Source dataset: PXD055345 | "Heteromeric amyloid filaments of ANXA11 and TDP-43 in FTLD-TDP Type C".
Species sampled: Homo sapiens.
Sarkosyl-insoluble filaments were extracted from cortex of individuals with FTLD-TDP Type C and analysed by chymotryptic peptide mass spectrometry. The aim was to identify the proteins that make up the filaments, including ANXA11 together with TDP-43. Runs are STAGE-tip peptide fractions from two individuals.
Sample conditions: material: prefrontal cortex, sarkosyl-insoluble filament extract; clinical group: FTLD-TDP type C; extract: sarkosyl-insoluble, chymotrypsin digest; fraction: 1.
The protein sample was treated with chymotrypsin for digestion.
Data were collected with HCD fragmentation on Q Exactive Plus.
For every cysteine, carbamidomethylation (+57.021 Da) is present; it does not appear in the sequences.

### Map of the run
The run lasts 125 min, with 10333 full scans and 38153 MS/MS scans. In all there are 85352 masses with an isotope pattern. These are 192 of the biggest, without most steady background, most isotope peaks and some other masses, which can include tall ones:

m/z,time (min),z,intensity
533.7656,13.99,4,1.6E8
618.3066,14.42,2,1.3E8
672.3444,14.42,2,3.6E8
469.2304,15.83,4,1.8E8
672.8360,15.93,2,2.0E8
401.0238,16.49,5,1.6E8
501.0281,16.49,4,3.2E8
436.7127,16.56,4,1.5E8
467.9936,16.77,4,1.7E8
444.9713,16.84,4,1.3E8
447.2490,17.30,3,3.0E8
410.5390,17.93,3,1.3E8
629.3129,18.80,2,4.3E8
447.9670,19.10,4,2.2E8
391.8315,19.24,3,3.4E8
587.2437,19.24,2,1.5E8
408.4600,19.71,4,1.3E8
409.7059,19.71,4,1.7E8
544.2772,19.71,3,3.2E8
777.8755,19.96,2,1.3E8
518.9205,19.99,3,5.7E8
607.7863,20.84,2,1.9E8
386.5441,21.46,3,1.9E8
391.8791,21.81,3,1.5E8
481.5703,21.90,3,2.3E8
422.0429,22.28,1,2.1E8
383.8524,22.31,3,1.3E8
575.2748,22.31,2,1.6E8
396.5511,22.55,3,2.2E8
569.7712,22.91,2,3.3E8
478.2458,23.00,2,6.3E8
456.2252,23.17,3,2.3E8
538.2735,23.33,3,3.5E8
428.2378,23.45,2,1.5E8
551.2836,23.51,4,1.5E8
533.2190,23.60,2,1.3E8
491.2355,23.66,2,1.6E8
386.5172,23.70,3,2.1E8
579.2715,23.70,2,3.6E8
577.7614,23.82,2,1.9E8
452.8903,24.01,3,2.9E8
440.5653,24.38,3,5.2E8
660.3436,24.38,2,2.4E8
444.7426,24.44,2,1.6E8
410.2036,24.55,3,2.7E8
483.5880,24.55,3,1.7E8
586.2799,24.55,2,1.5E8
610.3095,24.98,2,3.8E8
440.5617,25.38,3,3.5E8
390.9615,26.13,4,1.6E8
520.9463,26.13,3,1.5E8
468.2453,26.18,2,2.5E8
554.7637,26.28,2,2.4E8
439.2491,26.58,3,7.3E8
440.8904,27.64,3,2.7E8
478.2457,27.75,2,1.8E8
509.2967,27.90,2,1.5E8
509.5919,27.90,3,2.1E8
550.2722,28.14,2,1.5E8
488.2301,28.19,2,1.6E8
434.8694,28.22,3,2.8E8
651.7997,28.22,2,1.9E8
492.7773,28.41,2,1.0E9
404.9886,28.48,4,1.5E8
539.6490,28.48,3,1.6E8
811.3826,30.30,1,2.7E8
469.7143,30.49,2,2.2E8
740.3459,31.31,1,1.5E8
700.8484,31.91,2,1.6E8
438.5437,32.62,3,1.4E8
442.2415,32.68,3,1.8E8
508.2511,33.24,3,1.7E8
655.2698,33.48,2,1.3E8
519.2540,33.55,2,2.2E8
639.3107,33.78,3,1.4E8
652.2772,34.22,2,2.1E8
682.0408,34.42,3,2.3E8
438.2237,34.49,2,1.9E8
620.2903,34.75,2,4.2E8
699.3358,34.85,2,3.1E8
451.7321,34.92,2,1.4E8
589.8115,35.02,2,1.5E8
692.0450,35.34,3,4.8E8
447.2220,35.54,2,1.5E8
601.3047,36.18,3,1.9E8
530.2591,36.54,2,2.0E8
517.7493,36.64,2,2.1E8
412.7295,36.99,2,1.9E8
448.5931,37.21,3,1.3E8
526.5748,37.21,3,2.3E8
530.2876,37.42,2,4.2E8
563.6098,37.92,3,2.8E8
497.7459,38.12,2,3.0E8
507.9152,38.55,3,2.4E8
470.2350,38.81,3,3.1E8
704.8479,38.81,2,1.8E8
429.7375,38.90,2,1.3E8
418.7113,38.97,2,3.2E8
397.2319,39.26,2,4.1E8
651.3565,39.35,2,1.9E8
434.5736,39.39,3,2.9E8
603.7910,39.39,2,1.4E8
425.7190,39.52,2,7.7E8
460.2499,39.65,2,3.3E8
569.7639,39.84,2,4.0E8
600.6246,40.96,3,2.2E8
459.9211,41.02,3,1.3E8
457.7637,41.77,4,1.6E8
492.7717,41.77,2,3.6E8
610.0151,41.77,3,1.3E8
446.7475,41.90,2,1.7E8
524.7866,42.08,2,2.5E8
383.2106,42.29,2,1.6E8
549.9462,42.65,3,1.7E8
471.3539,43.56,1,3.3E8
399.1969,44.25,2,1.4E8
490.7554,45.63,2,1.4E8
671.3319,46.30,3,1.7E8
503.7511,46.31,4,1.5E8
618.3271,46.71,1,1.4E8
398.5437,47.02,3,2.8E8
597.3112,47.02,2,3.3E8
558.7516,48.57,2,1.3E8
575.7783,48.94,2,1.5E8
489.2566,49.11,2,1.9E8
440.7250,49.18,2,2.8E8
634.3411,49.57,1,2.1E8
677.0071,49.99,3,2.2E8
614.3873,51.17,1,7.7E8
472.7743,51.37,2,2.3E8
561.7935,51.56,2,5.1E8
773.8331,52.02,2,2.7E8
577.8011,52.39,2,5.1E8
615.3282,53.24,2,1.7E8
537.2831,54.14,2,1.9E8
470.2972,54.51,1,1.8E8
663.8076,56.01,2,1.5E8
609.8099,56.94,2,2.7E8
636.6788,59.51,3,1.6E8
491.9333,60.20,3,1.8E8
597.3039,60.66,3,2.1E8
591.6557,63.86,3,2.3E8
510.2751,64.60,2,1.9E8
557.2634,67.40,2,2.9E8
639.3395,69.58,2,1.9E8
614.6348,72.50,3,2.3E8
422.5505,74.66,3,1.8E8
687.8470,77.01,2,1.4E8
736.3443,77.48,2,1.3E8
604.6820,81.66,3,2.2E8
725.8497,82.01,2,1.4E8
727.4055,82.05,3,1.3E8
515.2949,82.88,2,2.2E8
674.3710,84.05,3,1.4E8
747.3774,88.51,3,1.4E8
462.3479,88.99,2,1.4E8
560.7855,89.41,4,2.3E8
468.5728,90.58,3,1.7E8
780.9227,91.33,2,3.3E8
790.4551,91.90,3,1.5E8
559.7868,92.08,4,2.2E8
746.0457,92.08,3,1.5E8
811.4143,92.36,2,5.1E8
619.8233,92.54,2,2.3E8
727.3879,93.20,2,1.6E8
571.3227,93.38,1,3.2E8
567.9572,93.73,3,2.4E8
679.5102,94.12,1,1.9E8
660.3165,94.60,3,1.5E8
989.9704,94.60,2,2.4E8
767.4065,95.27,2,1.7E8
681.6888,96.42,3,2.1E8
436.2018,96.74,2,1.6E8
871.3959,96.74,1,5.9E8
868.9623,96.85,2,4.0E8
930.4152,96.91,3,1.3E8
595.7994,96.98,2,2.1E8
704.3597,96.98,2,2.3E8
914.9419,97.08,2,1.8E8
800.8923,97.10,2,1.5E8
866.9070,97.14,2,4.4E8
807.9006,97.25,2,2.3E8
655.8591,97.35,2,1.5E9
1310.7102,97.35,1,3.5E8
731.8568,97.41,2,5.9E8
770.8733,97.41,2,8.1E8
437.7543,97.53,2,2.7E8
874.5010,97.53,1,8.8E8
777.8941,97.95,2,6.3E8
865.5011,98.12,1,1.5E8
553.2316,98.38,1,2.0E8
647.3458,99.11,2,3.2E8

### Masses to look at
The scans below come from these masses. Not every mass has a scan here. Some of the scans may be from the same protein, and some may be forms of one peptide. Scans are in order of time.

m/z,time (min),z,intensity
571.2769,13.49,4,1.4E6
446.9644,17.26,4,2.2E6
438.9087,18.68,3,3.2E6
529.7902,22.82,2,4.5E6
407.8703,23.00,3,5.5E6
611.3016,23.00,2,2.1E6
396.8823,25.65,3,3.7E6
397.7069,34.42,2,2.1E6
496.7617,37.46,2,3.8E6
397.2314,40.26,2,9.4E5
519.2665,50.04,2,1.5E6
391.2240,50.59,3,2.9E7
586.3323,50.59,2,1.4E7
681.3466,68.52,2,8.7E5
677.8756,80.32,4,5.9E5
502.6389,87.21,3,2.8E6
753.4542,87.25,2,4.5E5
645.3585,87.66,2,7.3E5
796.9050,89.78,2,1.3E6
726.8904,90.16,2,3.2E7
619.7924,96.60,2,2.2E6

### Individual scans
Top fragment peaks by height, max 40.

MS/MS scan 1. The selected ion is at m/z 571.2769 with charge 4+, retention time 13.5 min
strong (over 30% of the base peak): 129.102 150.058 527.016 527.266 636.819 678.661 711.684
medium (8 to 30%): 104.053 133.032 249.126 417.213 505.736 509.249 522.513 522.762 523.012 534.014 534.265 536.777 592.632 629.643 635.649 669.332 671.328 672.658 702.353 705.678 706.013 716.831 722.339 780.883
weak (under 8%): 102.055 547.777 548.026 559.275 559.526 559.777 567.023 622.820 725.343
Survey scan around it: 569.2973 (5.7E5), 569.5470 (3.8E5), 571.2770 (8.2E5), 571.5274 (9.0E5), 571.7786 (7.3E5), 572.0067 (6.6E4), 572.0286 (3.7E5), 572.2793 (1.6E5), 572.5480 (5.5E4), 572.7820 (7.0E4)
Possible sequences:
  SESRRKQAEAECKSKEEVM | 0.90
Fragment annotation: 102.055 immonium E; 104.053 immonium M; 150.058 y1; 249.126 y2; 505.736 y8^2; 536.777 b9^2; 567.023 precursor-NH3^4; 592.632 b15^3; 635.649 b16^3; 636.819 b11^2; 678.661 b17^3; 711.684 b18^3; 716.831 b12^2; 722.339 y6; 780.883 b13^2

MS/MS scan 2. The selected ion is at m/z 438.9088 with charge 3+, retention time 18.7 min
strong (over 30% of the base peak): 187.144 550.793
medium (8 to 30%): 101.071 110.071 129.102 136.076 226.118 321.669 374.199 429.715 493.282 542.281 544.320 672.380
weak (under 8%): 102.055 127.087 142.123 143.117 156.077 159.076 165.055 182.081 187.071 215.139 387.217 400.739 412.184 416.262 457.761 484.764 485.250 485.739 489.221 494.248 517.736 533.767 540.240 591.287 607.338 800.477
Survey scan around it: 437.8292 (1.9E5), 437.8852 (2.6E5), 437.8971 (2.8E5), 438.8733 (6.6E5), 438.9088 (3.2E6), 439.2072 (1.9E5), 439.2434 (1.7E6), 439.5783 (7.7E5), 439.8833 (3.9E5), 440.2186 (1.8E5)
Possible sequences:
  TIDANKQQRQL | 0.99
Fragment annotation: 101.071 immonium Q; 159.076 internal DA-CO; 187.071 internal DA; 187.144 a2; 215.139 b2; 400.739 y6^2; 416.262 y3; 457.761 y7^2; 484.764 y8-NH3^2; 493.282 y8^2; 542.281 y9-NH3^2; 544.320 y4; 550.793 y9^2; 607.338 y10^2; 672.380 y5; 800.477 y6

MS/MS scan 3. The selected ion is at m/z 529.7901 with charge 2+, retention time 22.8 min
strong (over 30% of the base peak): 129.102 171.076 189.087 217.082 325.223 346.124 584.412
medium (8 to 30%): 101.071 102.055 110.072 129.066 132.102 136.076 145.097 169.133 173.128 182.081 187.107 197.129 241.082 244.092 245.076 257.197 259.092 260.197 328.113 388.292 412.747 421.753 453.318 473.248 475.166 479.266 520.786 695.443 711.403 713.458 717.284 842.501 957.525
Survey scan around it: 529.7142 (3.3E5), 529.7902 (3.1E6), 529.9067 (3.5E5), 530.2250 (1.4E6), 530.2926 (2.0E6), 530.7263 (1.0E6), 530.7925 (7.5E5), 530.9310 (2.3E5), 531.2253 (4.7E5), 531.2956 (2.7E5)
Possible sequences:
  TDEEPVKKL | 0.99
Fragment annotation: 102.055 immonium E; 132.102 y1; 169.133 internal PV-CO; 189.087 a2; 197.129 internal PV; 217.082 b2; 241.082 internal EE-H2O; 245.076 internal DE; 257.197 internal KK; 259.092 internal EE; 260.197 y2; 325.223 internal PVK; 328.113 b3-H2O; 346.124 b3; 388.292 y3; 412.747 y7-H2O^2; 421.753 y7^2; 453.318 internal PVKK; 475.166 b4; 479.266 y8^2; 520.786 precursor-H2O^2; 584.412 y5; 695.443 y6-H2O; 713.458 y6; 842.501 y7; 957.525 y8

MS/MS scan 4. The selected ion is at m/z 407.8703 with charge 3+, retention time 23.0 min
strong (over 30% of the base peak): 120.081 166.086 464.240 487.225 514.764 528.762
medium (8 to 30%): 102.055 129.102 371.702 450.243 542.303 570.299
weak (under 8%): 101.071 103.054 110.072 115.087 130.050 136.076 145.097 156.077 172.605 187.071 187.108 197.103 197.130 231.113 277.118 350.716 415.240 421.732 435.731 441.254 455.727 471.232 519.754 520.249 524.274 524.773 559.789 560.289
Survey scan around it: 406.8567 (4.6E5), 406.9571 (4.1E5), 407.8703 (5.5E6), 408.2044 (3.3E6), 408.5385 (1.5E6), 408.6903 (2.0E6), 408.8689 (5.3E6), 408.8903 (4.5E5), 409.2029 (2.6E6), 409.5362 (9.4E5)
Possible sequences:
  GRSADVRQGEF | 0.95
Fragment annotation: 101.071 immonium Q; 102.055 immonium E; 120.081 immonium F; 166.086 y1; 187.071 internal AD; 197.103 b2-NH3; 277.118 y2-H2O; 371.702 b7^2; 435.731 b8^2; 441.254 internal VRQG; 455.727 b9-NH3^2; 464.240 b9^2; 471.232 internal RQGE; 487.225 b5; 519.754 b10-H2O^2; 520.249 b10-NH3^2; 528.762 b10^2

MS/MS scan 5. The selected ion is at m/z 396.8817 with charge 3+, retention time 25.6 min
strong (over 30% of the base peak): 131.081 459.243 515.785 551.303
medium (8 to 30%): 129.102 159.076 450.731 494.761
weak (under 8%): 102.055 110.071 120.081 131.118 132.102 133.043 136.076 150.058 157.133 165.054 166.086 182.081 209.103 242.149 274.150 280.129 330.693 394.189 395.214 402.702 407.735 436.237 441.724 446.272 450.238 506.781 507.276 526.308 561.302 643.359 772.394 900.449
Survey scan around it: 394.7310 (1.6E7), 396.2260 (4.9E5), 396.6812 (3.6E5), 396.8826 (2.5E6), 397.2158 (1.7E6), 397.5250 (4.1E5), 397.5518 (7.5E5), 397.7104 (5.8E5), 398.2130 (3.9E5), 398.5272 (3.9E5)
Possible sequences:
  SALQESRREL | 0.99
Fragment annotation: 102.055 immonium E; 131.081 a2; 132.102 y1; 159.076 b2; 242.149 internal LQ; 330.693 y5^2; 395.214 y6^2; 450.238 y7-H2O^2; 450.731 y7-NH3^2; 459.243 y7^2; 506.781 y8-H2O^2; 507.276 y8-NH3^2; 515.785 y8^2; 551.303 y9^2; 772.394 b7; 900.449 y7-NH3

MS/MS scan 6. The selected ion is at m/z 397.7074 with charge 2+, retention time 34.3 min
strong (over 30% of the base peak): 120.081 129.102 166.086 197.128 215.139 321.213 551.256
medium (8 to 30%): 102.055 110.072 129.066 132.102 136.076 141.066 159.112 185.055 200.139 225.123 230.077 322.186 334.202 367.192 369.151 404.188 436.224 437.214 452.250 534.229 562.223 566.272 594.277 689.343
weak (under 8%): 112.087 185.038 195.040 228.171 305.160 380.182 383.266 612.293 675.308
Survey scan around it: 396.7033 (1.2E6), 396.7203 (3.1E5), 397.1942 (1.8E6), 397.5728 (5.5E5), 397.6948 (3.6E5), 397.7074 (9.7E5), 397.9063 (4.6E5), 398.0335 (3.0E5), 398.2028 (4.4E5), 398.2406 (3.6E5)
Possible sequences:
  DNLKGTF | 0.60
Fragment annotation: 120.081 immonium F; 166.086 y1; 230.077 b2; 452.250 y4; 612.293 b6-NH3

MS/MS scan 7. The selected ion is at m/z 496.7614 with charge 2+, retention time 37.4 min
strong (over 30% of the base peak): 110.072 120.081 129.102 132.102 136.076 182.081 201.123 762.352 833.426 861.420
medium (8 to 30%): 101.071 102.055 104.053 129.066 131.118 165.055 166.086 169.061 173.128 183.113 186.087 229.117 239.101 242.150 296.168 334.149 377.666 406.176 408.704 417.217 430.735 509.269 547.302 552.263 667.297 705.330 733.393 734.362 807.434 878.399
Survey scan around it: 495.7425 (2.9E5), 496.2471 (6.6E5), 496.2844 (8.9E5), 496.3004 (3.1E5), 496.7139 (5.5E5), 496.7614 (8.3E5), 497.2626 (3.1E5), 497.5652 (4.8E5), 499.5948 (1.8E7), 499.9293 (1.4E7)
Possible sequences:
  GQYREAGVL | 0.99
Fragment annotation: 101.071 immonium Q; 102.055 immonium E; 132.102 y1; 136.076 immonium Y; 169.061 b2-NH3; 186.087 b2; 705.330 b6; 734.362 a7; 762.352 b7; 807.434 y7; 833.426 a8; 861.420 b8

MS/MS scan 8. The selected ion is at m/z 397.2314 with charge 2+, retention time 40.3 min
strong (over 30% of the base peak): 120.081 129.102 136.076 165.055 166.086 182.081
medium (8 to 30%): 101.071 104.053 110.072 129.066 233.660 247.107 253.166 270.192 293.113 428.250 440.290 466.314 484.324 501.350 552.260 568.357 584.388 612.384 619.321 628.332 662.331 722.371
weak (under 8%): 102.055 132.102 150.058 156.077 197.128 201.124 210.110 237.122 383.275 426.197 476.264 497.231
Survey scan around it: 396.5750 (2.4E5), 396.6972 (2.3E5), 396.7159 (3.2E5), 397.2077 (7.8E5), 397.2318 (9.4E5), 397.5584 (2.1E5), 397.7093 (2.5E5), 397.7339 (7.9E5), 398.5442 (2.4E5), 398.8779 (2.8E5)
Possible sequences:
  KGKGIQY | 0.40
Fragment annotation: 101.071 immonium Q; 136.076 immonium Y; 182.081 y1; 233.660 b5-H2O^2; 293.113 y2-NH3; 466.314 b5-H2O; 484.324 b5; 584.388 a6; 612.384 b6

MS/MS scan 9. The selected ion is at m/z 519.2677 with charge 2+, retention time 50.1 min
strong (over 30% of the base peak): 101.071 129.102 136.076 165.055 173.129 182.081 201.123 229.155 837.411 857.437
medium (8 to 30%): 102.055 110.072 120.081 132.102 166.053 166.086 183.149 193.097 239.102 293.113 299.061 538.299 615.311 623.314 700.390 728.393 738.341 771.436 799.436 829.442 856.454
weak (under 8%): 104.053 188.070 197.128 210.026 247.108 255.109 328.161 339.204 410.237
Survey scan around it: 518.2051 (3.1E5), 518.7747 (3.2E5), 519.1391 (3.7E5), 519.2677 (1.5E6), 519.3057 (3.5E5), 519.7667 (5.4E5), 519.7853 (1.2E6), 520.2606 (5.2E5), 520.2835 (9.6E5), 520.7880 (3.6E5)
Possible sequences:
  SLVDREVGY | 0.95
Fragment annotation: 102.055 immonium E; 136.076 immonium Y; 173.129 a2; 182.081 y1; 201.123 b2; 239.102 y2; 623.314 y5; 738.341 y6; 771.436 a7; 799.436 b7; 837.411 y7; 856.454 b8

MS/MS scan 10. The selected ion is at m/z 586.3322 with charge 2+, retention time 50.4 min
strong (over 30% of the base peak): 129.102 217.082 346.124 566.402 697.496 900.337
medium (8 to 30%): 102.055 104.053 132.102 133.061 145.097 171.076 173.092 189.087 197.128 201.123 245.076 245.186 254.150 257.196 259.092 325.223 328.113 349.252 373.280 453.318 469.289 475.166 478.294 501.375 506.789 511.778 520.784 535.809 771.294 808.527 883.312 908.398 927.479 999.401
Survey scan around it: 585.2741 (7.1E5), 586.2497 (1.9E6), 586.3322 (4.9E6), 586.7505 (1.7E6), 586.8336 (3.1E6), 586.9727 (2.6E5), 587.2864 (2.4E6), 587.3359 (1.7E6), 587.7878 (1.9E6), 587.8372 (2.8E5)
Compared with scan 3, the neutral mass is about 113.08 Da heavier. The peaks in common include scan 3's b2, b3, b4 and y1. Shifted by that mass, divided by the ion's charge: scan 3's y2 to 373.280 (y3 here), y3 to 501.375 (y4 here), y5 to 697.496 (y6 here), y7^2 to 478.294 (y8^2 here), y8^2 to 535.809 (y9^2 here).
Possible sequences:
  TDEEPVKKLL | 0.99
Fragment annotation: 102.055 immonium E; 132.102 y1; 189.087 a2; 197.128 internal PV; 217.082 b2; 245.076 internal DE; 245.186 y2; 257.196 internal KK; 259.092 internal EE; 325.223 internal PVK; 328.113 b3-H2O; 346.124 b3; 349.252 y6^2; 373.280 y3; 453.318 internal PVKK; 469.289 y8-H2O^2; 475.166 b4; 478.294 y8^2; 501.375 y4; 511.778 b9-H2O^2; 520.784 b9^2; 535.809 y9^2; 566.402 internal PVKKL; 697.496 y6; 808.527 y7-H2O; 927.479 b8

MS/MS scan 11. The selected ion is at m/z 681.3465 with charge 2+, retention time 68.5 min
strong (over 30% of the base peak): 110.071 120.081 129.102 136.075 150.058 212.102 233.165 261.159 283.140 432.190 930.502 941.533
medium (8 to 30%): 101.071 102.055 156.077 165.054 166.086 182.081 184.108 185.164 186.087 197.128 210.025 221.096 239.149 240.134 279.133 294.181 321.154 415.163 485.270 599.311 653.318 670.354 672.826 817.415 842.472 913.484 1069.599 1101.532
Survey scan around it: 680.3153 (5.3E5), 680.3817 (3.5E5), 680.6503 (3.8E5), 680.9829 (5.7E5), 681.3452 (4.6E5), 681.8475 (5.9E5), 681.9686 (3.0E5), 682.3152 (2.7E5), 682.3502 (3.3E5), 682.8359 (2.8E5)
Possible sequences:
  LFANKQDLPNAM | 0.90
Fragment annotation: 101.071 immonium Q; 120.081 immonium F; 150.058 y1; 221.096 y2; 233.165 a2; 261.159 b2; 283.140 internal PNA; 415.163 y4-NH3; 432.190 y4; 485.270 internal KQDL; 817.415 b7; 913.484 b8-NH3; 930.502 b8; 1101.532 y10

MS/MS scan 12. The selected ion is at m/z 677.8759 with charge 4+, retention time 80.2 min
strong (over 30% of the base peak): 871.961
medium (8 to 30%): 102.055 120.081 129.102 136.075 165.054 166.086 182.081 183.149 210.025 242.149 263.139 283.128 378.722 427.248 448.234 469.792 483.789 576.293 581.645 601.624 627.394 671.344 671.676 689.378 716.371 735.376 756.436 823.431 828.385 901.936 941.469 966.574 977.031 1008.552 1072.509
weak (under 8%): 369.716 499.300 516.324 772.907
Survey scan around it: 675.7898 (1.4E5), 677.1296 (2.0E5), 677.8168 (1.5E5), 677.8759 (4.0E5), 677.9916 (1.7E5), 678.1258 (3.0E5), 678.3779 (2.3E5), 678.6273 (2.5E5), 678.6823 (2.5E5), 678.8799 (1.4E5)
Possible sequences:
  RIQTKEPLPTLPLGRSADVRQGEF | 0.90
Fragment annotation: 102.055 immonium E; 120.081 immonium F; 166.086 y1; 242.149 internal IQ; 369.716 b6-H2O^2; 378.722 b6^2; 427.248 b7^2; 483.789 b8^2; 499.300 b4; 581.645 y16^3; 627.394 b5; 716.371 y13^2; 735.376 y6; 756.436 b6; 772.907 y14^2; 823.431 y15^2; 871.961 y16^2; 966.574 b8; 977.031 y18^2

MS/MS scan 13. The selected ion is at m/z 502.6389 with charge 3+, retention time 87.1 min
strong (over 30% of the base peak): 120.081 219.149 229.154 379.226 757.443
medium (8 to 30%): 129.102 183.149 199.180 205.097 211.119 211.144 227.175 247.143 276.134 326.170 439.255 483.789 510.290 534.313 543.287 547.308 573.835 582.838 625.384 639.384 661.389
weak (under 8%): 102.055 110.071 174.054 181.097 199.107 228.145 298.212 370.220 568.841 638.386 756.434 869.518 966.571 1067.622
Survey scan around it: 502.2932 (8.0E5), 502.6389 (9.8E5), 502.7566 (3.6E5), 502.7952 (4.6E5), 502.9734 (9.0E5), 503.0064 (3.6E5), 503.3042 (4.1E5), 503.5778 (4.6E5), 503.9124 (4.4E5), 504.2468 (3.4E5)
Relative to scan 12, this peptide measures about 1202.58 Da lighter. Recurring here: scan 12's b6, b8 and b8^2.
Possible sequences:
  RIQTKEPLPTLPL | 0.90
  RRVQPDRKQLPL | 0.10
Fragment annotation (best match): 102.055 immonium E; 211.144 y2-H2O; 229.154 y2; 483.789 b8^2; 573.835 b10-H2O^2; 582.838 b10^2; 639.384 b11^2; 756.434 b6; 966.571 b8

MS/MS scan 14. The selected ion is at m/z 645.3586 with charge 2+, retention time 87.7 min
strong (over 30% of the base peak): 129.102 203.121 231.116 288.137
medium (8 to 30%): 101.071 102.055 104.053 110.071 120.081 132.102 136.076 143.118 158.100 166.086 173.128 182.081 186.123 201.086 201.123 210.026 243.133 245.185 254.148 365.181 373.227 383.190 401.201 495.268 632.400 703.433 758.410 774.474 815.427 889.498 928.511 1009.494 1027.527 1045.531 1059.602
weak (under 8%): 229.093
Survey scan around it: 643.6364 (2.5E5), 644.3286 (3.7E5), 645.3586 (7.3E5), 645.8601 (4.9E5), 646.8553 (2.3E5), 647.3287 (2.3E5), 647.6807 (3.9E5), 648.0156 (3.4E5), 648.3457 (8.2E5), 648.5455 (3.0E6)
Possible sequences:
  MVGLDAAGKTTIL | 0.99
Fragment annotation: 104.053 immonium M; 132.102 y1; 186.123 internal GK; 203.121 a2; 231.116 b2; 245.185 y2; 288.137 b3; 632.400 y6; 703.433 y7; 774.474 y8; 889.498 y9; 1027.527 b11-H2O; 1045.531 b11; 1059.602 y11

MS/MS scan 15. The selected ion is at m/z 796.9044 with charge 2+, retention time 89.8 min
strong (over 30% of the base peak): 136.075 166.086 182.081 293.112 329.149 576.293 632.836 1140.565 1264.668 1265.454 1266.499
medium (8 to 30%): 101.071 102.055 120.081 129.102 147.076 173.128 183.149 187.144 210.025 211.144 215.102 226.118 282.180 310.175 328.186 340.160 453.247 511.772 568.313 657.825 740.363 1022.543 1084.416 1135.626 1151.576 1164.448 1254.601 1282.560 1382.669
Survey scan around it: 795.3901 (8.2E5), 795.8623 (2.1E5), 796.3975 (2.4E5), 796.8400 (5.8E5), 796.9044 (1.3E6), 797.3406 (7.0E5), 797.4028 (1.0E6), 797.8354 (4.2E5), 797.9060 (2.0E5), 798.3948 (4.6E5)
Possible sequences:
  IPQNPARSSLAEYF | 0.95
  IPQNPARSSALEYF | 0.05
Fragment annotation (best match): 101.071 immonium Q; 102.055 immonium E; 120.081 immonium F; 136.075 immonium Y; 166.086 y1; 183.149 a2; 211.144 b2; 226.118 internal PQ; 293.112 internal EY; 329.149 y2; 340.160 internal PQN; 453.247 b4; 568.313 b11^2; 632.836 b12^2; 740.363 y13^2; 1135.626 b11; 1140.565 y10; 1254.601 y11; 1264.668 b12; 1382.669 y12

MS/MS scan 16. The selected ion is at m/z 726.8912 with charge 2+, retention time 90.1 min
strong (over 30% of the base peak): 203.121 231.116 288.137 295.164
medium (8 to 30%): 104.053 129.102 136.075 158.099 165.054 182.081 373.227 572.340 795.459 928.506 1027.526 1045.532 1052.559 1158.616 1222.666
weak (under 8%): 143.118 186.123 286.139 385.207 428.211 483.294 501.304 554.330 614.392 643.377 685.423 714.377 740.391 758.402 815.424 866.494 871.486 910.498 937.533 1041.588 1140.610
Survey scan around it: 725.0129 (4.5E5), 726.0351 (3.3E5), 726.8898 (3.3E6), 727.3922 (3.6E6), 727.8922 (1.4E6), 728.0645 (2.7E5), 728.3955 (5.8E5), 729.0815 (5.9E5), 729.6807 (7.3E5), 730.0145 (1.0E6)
Compared with scan 14, the neutral mass is about 163.07 Da heavier. The peaks in common include that scan's b2, b3 and b11. Moved by the same mass: that scan's y1 to 295.164 (y2 here), y6 to 795.459 (y7 here), y7 to 866.494 (y8 here), y8 to 937.533 (y9 here), y9 to 1052.559 (y10 here).
Possible sequences:
  MVGLDAAGKTTILY | 0.99
Fragment annotation: 104.053 immonium M; 136.075 immonium Y; 182.081 y1; 186.123 internal GK; 203.121 a2; 231.116 b2; 286.139 internal GLD; 288.137 b3; 295.164 y2; 385.207 internal VGLD; 795.459 y7; 866.494 y8; 937.533 y9; 1027.526 b11-H2O; 1045.532 b11; 1052.559 y10; 1140.610 b12-H2O; 1158.616 b12; 1222.666 y12

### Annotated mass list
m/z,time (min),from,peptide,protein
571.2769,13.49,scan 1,SESRRKQAEAECKSKEEVM,EVI5L
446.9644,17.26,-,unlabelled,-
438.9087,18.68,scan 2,TIDANKQQRQL,DTNA
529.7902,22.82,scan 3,TDEEPVKKL,HNRNPDL
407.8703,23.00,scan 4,GRSADVRQGEF,HTRA2
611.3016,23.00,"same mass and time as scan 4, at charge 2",GRSADVRQGEF,HTRA2
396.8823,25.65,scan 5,SALQESRREL,DTNA (or a close relative)
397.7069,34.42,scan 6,DNLKGTF (uncertain),"HBB (or a close relative), if the peptide is right"
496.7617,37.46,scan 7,GQYREAGVL,BCKDHA
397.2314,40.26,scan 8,KGKGIQY (only a guess),"DTNA, if the peptide is right"
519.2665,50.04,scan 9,SLVDREVGY,EVI5L (or a close relative)
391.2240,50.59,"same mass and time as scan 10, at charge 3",TDEEPVKKLL,HNRNPDL
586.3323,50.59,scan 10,TDEEPVKKLL,HNRNPDL
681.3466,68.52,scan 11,LFANKQDLPNAM,ARF4
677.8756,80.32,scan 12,RIQTKEPLPTLPLGRSADVRQGEF,HTRA2
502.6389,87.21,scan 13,RIQTKEPLPTLPL,HTRA2
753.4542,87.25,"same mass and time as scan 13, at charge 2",RIQTKEPLPTLPL,HTRA2
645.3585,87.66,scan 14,MVGLDAAGKTTIL,ARF4 (or a close relative)
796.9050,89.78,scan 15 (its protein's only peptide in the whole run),IPQNPARSSLAEYF,NXF1 (rests on one peptide)
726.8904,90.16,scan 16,MVGLDAAGKTTILY,ARF4 (or a close relative)
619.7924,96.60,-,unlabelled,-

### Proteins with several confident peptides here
- Scans 1 and 9: 2 peptides of EVI5-like protein (EVI5L, Q96CN4). These scans cover residues 187-195 and 626-644 of its 794 residues. 1 of the peptides could also come from a close relative.
- Scans 2 and 5: 2 peptides of Dystrobrevin alpha (DTNA, Q9Y4J8). These scans cover residues 465-475 and 533-542 of its 743 residues. 1 of the peptides could also come from a close relative. Scan 8 may belong here too.
- Scans 3 and 10: 2 peptides of Heterogeneous nuclear ribonucleoprotein D-like (HNRNPDL, O14979). These scans cover residues 282-291 of its 420 residues.
- Scans 4, 12 and 13: 3 peptides of Serine protease HTRA2, mitochondrial (HTRA2, O43464). These scans cover residues 233-256 of its 458 residues.
- Scans 11, 14 and 16: 3 peptides of ADP-ribosylation factor 4 (ARF4, P18085). These scans cover residues 22-35 and 123-134 of its 180 residues. 2 of the peptides could also come from a close relative.